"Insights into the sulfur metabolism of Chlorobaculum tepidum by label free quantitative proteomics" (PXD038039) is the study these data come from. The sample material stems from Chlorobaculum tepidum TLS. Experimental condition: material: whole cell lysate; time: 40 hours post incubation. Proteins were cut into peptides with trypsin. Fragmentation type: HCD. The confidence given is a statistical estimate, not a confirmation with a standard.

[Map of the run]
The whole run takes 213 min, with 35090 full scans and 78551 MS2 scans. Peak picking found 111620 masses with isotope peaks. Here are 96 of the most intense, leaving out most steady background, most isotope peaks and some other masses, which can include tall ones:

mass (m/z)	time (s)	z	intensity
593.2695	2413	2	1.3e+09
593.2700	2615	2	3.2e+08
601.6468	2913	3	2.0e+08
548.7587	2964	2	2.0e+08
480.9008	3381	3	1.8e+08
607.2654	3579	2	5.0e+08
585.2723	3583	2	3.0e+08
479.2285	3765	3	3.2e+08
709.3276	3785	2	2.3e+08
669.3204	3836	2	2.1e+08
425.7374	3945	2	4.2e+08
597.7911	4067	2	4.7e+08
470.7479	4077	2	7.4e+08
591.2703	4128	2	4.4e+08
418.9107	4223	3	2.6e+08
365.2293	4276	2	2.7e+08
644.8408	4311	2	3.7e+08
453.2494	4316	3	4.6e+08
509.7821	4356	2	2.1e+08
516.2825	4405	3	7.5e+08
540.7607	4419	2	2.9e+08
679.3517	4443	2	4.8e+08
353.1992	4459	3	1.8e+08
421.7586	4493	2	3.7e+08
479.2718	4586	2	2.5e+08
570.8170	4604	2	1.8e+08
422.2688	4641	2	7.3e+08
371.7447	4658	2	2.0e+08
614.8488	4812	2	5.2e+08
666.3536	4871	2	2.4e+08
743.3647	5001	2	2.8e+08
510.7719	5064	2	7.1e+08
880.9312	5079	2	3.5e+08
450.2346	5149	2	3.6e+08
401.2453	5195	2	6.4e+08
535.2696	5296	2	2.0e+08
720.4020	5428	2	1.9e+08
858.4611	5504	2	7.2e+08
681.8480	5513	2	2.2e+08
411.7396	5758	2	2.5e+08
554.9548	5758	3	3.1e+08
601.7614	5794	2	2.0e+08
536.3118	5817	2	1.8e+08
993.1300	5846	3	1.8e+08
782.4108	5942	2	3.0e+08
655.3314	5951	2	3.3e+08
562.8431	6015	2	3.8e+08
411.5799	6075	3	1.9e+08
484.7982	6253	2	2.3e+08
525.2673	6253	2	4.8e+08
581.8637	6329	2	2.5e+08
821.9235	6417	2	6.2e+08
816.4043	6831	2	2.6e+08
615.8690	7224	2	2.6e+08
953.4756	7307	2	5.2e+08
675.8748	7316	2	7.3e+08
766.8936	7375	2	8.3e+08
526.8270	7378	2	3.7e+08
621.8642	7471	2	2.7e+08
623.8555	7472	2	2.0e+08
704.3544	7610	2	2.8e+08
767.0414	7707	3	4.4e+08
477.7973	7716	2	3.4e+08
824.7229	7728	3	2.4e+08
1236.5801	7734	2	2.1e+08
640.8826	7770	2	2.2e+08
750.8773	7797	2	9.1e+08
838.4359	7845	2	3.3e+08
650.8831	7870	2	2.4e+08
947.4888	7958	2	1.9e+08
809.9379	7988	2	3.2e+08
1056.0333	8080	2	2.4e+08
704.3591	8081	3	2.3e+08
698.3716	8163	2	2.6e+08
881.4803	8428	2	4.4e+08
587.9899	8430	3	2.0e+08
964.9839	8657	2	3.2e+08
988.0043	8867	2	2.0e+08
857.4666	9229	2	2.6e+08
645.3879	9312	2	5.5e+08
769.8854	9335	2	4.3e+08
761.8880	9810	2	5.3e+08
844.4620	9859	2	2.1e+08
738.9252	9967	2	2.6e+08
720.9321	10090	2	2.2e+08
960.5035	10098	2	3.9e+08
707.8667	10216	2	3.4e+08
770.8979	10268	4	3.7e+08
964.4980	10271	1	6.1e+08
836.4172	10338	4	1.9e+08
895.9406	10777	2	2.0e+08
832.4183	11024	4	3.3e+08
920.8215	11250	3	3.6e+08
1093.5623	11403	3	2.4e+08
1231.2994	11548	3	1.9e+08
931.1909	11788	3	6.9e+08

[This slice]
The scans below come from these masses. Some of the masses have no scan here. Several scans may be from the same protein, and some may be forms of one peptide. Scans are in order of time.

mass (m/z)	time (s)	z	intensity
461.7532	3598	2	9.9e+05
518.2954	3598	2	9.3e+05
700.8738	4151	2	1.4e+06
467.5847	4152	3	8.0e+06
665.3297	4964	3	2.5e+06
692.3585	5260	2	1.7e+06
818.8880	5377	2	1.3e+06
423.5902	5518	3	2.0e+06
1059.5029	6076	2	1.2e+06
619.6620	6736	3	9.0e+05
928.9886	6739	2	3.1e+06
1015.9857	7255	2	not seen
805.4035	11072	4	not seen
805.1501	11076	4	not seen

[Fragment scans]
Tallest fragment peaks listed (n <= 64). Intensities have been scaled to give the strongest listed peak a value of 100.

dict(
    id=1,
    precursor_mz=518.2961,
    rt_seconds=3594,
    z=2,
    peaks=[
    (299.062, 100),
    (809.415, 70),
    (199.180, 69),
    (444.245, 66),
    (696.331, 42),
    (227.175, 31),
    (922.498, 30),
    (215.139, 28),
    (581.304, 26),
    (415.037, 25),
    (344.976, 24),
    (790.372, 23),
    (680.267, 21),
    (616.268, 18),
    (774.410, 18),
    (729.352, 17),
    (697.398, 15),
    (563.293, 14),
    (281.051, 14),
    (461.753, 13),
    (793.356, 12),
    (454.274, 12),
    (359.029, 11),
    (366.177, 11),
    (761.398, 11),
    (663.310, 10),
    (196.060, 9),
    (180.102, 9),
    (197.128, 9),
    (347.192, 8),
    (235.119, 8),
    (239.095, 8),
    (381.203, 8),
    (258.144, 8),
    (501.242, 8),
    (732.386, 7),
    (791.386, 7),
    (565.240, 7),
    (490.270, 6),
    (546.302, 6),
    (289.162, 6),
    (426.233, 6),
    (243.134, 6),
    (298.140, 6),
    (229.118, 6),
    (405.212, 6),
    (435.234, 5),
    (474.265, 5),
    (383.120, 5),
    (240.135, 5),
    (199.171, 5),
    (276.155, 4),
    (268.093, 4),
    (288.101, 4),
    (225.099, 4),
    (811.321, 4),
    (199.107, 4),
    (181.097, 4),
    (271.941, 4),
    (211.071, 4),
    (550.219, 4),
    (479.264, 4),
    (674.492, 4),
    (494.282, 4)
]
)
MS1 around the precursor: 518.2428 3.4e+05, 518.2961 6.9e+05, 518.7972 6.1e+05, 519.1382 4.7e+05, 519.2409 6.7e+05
What each peak is: [(276.155, "y2"), (347.192, "y3"), (444.245, "y4"), (581.304, "y5"), (696.331, "y6"), (809.415, "y7"), (405.212, "y7^2"), (922.498, "y8"), (461.753, "y8^2"), (227.175, "b2"), (258.144, "y2-18"), (426.233, "y4-18"), (563.293, "y5-18"), (199.180, "a2"), (229.118, "internal-ID"), (235.119, "internal-HP"), (298.140, "internal-PAE"), (366.177, "internal-IDH"), (479.264, "internal-LIDH")]
Likeliest peptide: ILIDHPAEK
Chance of being right: 99%

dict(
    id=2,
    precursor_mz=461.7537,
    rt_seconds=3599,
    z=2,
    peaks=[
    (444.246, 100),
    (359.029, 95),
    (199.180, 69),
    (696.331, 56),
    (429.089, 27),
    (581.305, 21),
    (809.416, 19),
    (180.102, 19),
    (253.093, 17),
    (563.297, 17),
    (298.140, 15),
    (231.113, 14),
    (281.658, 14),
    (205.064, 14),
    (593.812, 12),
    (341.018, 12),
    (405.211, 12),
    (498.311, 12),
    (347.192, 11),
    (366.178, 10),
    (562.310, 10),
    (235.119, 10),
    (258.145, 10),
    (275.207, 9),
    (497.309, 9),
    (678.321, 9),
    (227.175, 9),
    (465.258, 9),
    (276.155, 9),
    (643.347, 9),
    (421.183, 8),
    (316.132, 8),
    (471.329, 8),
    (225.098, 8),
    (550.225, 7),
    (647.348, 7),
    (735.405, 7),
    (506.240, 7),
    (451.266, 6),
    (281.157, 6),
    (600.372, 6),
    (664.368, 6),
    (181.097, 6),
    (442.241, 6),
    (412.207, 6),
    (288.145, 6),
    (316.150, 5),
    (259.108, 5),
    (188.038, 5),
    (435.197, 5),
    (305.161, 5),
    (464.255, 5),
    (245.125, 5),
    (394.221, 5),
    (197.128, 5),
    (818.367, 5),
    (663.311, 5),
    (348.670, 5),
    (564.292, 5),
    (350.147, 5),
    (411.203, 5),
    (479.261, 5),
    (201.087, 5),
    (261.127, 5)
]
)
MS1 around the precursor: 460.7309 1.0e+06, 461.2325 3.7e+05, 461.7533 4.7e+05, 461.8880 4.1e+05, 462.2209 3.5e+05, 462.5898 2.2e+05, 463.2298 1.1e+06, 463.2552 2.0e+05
Relative to scan 1, this peptide measures about 113.08 Da lighter. The two peak together, so the shorter may have broken off the longer in the ion source. The peaks in common include that scan's b2, y2, y3, y4, y5, y6, y7 and y7^2.
What each peak is: [(276.155, "y2"), (347.192, "y3"), (444.246, "y4"), (581.305, "y5"), (696.331, "y6"), (348.670, "y6^2"), (809.416, "y7"), (405.211, "y7^2"), (227.175, "b2"), (479.261, "b4"), (647.348, "b6"), (258.145, "y2-18"), (563.297, "y5-18"), (678.321, "y6-18"), (199.180, "a2"), (451.266, "a4"), (201.087, "internal-AE"), (225.098, "internal-DH-28"), (235.119, "internal-HP"), (253.093, "internal-DH"), (298.140, "internal-PAE"), (350.147, "internal-DHP"), (366.178, "internal-IDH"), (421.183, "internal-DHPA"), (435.197, "internal-HPAE")]
Likeliest peptide: LIDHPAEK
Chance of being right: 99%

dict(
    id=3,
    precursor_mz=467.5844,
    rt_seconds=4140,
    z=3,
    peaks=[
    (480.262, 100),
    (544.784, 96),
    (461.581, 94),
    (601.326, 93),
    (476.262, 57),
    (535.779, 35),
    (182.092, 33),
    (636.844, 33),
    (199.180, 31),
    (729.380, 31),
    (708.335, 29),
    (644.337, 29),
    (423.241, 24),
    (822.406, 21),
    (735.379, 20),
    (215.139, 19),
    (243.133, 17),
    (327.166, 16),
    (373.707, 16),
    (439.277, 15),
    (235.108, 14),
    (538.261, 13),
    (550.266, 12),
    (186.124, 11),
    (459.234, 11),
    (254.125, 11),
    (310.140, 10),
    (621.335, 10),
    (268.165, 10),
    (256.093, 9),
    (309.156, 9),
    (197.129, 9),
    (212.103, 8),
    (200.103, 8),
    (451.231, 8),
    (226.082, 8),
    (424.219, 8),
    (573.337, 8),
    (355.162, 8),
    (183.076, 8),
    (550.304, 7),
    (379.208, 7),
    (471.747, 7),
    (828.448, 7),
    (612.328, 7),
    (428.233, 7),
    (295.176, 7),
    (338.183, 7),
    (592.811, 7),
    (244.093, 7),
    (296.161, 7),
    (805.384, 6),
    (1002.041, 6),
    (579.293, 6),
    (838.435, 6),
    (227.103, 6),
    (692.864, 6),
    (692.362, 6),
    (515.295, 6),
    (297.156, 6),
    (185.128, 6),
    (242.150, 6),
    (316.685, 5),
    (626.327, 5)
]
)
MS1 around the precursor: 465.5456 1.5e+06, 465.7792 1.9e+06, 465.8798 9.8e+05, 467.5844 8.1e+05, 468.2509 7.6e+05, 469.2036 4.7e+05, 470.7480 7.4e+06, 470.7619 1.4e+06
What each peak is: [(379.208, "y3"), (476.262, "y4"), (316.685, "y5^2"), (373.707, "y6^2"), (423.241, "y7^2"), (480.262, "y8^2"), (544.784, "y9^2"), (601.326, "y10^2"), (636.844, "y11^2"), (200.103, "b2"), (459.234, "y4-17"), (729.380, "y6-17"), (828.448, "y7-17"), (471.747, "y8-17^2"), (535.779, "y9-18^2"), (592.811, "y10-17^2"), (182.092, "b2-18"), (183.076, "b2-17"), (295.176, "b3-18"), (296.161, "b3-17"), (424.219, "b4-18"), (538.261, "b5-18"), (461.581, "precursor-18^3"), (185.128, "internal-AL"), (215.139, "internal-LE-28"), (226.082, "internal-EN-18"), (243.133, "internal-LE"), (244.093, "internal-EN")]
Likeliest peptide: QALENVNRPGFR
Chance of being right: 99%

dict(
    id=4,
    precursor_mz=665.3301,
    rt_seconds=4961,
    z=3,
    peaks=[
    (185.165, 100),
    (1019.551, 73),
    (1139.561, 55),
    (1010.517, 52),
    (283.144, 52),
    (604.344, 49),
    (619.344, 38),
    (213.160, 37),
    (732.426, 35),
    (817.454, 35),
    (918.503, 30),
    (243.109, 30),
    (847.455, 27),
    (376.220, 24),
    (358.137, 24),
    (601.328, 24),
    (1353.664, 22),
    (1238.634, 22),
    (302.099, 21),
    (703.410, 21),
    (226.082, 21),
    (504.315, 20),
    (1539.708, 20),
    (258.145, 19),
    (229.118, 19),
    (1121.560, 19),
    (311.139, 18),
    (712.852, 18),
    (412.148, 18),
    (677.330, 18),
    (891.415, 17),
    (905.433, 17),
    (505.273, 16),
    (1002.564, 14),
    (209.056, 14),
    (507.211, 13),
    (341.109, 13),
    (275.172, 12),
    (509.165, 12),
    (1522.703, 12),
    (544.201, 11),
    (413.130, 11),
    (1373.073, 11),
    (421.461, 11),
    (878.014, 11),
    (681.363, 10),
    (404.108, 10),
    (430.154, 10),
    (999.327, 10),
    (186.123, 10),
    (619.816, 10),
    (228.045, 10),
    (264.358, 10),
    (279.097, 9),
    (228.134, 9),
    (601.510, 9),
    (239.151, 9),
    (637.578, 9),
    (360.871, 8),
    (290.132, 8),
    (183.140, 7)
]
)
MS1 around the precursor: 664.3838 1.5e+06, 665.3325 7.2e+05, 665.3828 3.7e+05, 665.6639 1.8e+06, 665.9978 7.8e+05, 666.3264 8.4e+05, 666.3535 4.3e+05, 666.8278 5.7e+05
What each peak is: [(275.172, "y2"), (376.220, "y3"), (504.315, "y4"), (619.344, "y5"), (732.426, "y6"), (847.455, "y7"), (1010.517, "y8"), (1139.561, "y9"), (1238.634, "y10"), (619.816, "y10^2"), (1353.664, "y11"), (677.330, "y11^2"), (712.852, "y12^2"), (1539.708, "y13"), (891.415, "y15^2"), (213.160, "b2"), (258.145, "y2-17"), (601.328, "y5-18"), (1121.560, "y9-18"), (1522.703, "y13-17"), (185.165, "a2"), (228.134, "internal-LN"), (229.118, "internal-VE"), (243.109, "internal-NQ"), (279.097, "internal-YD"), (302.099, "internal-DAD"), (358.137, "internal-NQD"), (507.211, "internal-DVEY")]
Likeliest peptide: VLNQDADVEYDLDKTQK
Chance of being right: 99%

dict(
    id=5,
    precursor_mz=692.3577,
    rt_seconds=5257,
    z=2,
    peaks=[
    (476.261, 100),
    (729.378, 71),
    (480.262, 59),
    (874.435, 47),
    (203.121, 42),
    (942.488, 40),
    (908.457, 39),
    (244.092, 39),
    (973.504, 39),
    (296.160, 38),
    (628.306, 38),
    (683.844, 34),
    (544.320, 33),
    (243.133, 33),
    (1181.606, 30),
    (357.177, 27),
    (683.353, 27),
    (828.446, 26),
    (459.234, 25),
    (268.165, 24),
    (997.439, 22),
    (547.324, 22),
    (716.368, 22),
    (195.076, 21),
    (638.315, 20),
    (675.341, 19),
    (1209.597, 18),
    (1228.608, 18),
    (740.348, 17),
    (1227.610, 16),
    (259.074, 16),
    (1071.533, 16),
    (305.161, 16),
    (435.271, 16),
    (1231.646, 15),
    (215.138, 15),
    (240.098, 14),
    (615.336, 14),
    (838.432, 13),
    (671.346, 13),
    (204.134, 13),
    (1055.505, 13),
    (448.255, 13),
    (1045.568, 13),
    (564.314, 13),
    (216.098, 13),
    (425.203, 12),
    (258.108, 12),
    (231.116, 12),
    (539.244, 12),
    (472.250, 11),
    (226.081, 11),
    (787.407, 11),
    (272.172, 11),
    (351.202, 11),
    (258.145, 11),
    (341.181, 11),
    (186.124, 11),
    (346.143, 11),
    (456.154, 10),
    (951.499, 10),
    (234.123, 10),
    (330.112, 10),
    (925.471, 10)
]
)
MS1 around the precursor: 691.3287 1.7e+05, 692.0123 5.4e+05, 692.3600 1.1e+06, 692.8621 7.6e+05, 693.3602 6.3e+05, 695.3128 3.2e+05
What each peak is: [(476.261, "y4"), (480.262, "y8^2"), (296.160, "b3"), (425.203, "b4"), (539.244, "b5"), (638.315, "b6"), (908.457, "b8"), (1209.597, "b11"), (305.161, "y2-17"), (459.234, "y4-17"), (615.336, "y5-17"), (729.378, "y6-17"), (828.446, "y7-17"), (942.488, "y8-17"), (1071.533, "y9-17"), (268.165, "a3"), (1181.606, "a11"), (683.353, "precursor-18^2"), (683.844, "precursor-17^2"), (215.138, "internal-LE-28"), (216.098, "internal-EN-28"), (226.081, "internal-EN-18"), (243.133, "internal-LE"), (244.092, "internal-EN"), (357.177, "internal-LEN")]
Likeliest peptide: [Gln->pyro-Glu]-QALENVNRPGFR
Chance of being right: 99%
Further peaks fit a co-eluting peptide: VMDQLEQSGIVSAGDGSKPR (3+), giving b2 231.116, y2 272.172, b3 346.143, y5 544.320, y7 716.368, y8 787.407, y9 874.435, y10 973.504

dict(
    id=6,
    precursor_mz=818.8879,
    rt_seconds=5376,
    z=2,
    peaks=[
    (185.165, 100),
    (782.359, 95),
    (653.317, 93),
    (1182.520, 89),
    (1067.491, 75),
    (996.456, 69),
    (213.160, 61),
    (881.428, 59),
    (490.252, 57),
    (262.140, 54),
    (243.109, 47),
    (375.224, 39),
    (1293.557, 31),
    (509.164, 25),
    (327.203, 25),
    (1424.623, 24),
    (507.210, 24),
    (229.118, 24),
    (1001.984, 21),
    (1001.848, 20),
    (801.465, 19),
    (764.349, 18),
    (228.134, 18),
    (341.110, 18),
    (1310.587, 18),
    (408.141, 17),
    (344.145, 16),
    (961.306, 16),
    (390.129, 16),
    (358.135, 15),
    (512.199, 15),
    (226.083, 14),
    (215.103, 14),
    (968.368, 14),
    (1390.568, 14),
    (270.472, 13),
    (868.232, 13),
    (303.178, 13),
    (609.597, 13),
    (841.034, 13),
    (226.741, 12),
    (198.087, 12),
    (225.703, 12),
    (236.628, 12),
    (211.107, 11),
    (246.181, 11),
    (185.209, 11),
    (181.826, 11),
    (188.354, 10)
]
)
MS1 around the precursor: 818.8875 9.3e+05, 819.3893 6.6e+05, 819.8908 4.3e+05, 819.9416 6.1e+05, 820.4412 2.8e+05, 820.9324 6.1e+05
Against scan 4, the neutral mass is about 357.21 Da lighter. Recurring here: scan 4's b2. Shifted by that mass: scan 4's y5 to 262.140 (y2 here), y6 to 375.224 (y3 here), y7 to 490.252 (y4 here), y8 to 653.317 (y5 here), y9 to 782.359 (y6 here).
What each peak is: [(262.140, "y2"), (375.224, "y3"), (490.252, "y4"), (653.317, "y5"), (782.359, "y6"), (881.428, "y7"), (996.456, "y8"), (1067.491, "y9"), (1182.520, "y10"), (1310.587, "y11"), (1424.623, "y12"), (213.160, "b2"), (327.203, "b3"), (764.349, "y6-18"), (1293.557, "y11-17"), (185.165, "a2"), (211.107, "internal-VE-18"), (215.103, "internal-DV"), (228.134, "internal-LN"), (229.118, "internal-VE"), (243.109, "internal-NQ"), (344.145, "internal-DVE"), (358.135, "internal-NQD"), (390.129, "internal-EYD-18"), (408.141, "internal-EYD"), (507.210, "internal-DVEY")]
Likeliest peptide: VLNQDADVEYDLDK
Chance of being right: 99%

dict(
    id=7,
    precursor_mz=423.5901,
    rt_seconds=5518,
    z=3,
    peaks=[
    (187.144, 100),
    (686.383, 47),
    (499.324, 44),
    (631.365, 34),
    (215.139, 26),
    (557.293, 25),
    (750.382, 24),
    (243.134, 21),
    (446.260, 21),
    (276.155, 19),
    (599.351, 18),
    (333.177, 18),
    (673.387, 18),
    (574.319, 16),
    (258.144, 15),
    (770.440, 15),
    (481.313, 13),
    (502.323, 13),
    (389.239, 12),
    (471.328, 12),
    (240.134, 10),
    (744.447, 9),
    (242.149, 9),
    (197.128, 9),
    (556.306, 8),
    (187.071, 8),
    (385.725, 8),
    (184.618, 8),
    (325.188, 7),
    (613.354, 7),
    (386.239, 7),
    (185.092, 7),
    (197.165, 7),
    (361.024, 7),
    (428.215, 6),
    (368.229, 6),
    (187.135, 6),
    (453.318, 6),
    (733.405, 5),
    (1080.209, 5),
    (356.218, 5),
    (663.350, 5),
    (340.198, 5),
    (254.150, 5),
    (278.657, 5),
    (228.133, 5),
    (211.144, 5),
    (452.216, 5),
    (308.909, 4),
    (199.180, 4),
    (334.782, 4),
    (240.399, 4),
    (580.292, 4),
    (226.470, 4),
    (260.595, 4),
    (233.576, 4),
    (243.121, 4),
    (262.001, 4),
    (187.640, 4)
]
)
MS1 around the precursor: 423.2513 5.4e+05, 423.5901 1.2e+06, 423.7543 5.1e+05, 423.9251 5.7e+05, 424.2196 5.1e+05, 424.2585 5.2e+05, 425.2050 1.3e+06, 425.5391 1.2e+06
What each peak is: [(276.155, "y2"), (333.177, "y3"), (446.260, "y4"), (574.319, "y5"), (673.387, "y6"), (770.440, "y7"), (385.725, "y7^2"), (386.239, "b4"), (499.324, "b5"), (258.144, "y2-18"), (556.306, "y5-18"), (557.293, "y5-17"), (278.657, "y5-18^2"), (211.144, "b2-17"), (368.229, "b4-18"), (184.618, "b4-18^2"), (481.313, "b5-18"), (471.328, "a5"), (325.188, "internal-PVQ"), (428.215, "internal-QLGE")]
Likeliest peptide: KVASIPVQLGEK
Chance of being right: 99%

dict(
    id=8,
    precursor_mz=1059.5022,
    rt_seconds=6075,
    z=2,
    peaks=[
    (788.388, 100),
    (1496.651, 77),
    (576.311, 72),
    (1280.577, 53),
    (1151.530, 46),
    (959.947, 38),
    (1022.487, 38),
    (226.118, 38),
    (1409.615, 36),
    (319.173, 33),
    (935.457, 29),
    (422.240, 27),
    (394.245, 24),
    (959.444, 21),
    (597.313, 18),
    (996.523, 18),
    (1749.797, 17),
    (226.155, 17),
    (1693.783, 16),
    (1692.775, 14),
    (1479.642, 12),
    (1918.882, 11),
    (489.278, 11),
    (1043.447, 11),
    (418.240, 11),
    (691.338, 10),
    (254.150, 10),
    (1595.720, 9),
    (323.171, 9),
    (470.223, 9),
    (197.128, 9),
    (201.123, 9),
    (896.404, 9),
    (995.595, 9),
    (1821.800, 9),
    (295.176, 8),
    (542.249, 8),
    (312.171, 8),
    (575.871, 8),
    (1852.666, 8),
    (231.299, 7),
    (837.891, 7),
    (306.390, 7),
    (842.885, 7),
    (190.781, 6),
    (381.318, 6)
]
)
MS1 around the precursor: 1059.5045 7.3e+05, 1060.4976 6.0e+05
What each peak is: [(319.173, "y3"), (418.240, "y4"), (489.278, "y5"), (576.311, "y6"), (691.338, "y7"), (788.388, "y8"), (935.457, "y9"), (1022.487, "y10"), (1151.530, "y11"), (1280.577, "y12"), (1409.615, "y13"), (1496.651, "y14"), (1595.720, "y15"), (1692.775, "y16"), (1749.797, "y17"), (959.444, "y19^2"), (201.123, "b2"), (1479.642, "y14-17"), (837.891, "y16-18^2"), (197.128, "internal-VP"), (226.118, "internal-PAG"), (254.150, "internal-GPV"), (323.171, "internal-PAGP"), (422.240, "internal-PAGPV"), (470.223, "internal-PDSAV"), (542.249, "internal-PVSEE"), (959.947, "y19^2 13C"), (1693.783, "y16 13C")]
Likeliest peptide: TVPAGPVSEEESFPDSAVSGR
Chance of being right: 99%

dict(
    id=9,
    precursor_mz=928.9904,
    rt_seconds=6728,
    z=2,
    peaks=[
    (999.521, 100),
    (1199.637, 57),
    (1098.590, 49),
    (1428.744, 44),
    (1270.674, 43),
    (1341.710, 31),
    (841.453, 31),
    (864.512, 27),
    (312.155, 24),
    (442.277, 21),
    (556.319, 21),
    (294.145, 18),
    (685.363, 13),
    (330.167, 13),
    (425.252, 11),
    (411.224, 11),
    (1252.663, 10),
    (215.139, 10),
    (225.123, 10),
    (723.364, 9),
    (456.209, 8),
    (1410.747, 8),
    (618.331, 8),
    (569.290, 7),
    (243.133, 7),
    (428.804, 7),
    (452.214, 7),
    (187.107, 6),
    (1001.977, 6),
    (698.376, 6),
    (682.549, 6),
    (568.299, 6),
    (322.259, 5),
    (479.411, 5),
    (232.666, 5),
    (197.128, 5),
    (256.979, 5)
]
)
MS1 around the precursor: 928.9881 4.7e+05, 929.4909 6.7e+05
What each peak is: [(442.277, "y4"), (556.319, "y5"), (685.363, "y6"), (841.453, "y8"), (999.521, "y10"), (1098.590, "y11"), (1199.637, "y12"), (1270.674, "y13"), (1341.710, "y14"), (1428.744, "y15"), (243.133, "b2"), (330.167, "b3"), (425.252, "y4-17"), (1252.663, "y13-18"), (225.123, "b2-18"), (312.155, "b3-18"), (411.224, "b4-18"), (569.290, "b6-18"), (215.139, "a2"), (187.107, "internal-SV")]
Likeliest peptide: ELSVSAATVASGVENPAVR
Chance of being right: 99%

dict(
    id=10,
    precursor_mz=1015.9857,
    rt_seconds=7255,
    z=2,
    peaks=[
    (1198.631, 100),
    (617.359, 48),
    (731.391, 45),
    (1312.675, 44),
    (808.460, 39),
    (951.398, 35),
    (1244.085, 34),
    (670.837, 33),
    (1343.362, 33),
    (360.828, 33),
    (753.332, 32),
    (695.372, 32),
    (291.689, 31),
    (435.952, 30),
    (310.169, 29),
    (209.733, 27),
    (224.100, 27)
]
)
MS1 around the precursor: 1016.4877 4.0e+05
What each peak is: [(731.391, "y6"), (1198.631, "y10"), (1312.675, "y11"), (695.372, "internal-PELQLN")]
Likeliest peptide: MNGSDTLNPELQLNIDEK
Chance of being right: 60%

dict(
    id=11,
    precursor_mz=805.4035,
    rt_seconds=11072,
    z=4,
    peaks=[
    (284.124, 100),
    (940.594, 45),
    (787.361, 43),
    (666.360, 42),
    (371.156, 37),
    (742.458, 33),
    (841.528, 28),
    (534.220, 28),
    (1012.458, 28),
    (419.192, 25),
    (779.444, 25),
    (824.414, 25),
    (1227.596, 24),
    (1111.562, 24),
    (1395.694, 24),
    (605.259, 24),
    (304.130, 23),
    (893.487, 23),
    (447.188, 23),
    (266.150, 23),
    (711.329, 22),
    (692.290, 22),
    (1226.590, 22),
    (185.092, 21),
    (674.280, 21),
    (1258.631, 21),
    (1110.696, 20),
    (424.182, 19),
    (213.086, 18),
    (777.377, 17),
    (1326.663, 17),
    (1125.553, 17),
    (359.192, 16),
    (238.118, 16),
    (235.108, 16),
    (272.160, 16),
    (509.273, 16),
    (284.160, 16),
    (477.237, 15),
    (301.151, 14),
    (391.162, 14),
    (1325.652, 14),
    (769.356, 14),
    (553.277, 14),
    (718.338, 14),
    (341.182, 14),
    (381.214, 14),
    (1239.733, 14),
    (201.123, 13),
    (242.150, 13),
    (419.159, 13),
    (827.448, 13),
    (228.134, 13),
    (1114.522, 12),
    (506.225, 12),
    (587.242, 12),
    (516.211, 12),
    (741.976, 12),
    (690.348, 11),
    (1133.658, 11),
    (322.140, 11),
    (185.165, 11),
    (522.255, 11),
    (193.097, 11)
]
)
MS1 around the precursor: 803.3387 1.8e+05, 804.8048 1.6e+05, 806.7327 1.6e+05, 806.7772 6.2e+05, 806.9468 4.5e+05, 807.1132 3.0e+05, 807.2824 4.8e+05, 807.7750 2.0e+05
What each peak is: [(381.214, "y3"), (509.273, "y4"), (711.329, "y6"), (824.414, "y7"), (1111.562, "y10"), (1258.631, "y11"), (1395.694, "y12"), (1114.522, "y20^2"), (553.277, "b5"), (666.360, "b6"), (779.444, "b7"), (893.487, "b8")]
Likeliest peptide: KGYGFILNPDGGEDIFVHFSSIISDQSFK isolated at M+1
Chance of being right: 90%

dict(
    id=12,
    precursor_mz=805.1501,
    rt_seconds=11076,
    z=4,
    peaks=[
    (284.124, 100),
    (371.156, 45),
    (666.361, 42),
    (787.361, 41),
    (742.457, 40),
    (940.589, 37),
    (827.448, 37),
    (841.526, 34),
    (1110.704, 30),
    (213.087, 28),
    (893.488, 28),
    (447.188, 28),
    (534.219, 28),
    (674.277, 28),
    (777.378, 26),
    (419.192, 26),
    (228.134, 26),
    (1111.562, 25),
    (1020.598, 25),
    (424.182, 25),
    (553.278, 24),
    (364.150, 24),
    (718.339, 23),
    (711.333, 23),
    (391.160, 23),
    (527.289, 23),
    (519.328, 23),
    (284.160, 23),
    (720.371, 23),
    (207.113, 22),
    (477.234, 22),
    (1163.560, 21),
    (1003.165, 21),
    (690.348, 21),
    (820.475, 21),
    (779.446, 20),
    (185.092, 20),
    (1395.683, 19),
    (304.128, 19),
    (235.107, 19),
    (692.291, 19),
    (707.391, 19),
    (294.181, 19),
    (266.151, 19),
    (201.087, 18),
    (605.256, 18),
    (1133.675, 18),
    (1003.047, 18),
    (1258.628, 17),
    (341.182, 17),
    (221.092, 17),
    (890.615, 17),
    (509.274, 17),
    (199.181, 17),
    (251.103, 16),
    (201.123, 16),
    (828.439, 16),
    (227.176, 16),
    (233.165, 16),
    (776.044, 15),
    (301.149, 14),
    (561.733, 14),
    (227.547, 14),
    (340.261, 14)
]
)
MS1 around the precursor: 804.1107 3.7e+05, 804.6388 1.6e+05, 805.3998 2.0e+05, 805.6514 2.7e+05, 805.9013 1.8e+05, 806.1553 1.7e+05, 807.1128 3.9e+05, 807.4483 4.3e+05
What each peak is: [(294.181, "y2"), (509.274, "y4"), (711.333, "y6"), (1111.562, "y10"), (1258.628, "y11"), (1395.683, "y12"), (553.278, "b5"), (666.361, "b6"), (779.446, "b7"), (893.488, "b8")]
Likeliest peptide: KGYGFILNPDGGEDIFVHFSSIISDQSFK
Chance of being right: 90%

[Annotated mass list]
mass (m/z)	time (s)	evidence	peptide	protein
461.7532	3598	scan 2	LIDHPAEK	bchG
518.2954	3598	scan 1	ILIDHPAEK	bchG
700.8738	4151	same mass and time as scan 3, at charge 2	QALENVNRPGFR	bchG
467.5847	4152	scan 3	QALENVNRPGFR	bchG
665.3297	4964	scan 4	VLNQDADVEYDLDKTQK	cpsG
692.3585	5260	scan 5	[Gln->pyro-Glu]-QALENVNRPGFR	bchG
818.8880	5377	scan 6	VLNQDADVEYDLDK	cpsG
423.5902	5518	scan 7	KVASIPVQLGEK	bchG
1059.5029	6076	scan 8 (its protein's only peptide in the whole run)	TVPAGPVSEEESFPDSAVSGR	DUF1997 domain-containing protein (Q8KAV0) (rests on one peptide)
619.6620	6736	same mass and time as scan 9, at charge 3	ELSVSAATVASGVENPAVR	cpsG
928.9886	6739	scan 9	ELSVSAATVASGVENPAVR	cpsG
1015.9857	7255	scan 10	MNGSDTLNPELQLNIDEK (uncertain)	bchG, if the peptide is right
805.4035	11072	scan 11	KGYGFILNPDGGEDIFVHFSSIISDQSFK isolated at M+1	cpsG
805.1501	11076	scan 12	KGYGFILNPDGGEDIFVHFSSIISDQSFK	cpsG

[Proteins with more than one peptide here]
- Scans 1, 2, 3, 5 and 7: 4 peptides of Bacteriochlorophyll synthase, 34 kDa subunit (bchG, H2VFJ6). These scans cover residues 34-45, 240-251 and 297-305 of its 330 residues. Scan 10 may belong here too.
- Scans 4, 6, 9, 11 and 12: 4 peptides of Cold shock-like protein CspG (cpsG, Q8KES2). These scans cover residues 13-58 and 67-85 of its 97 residues.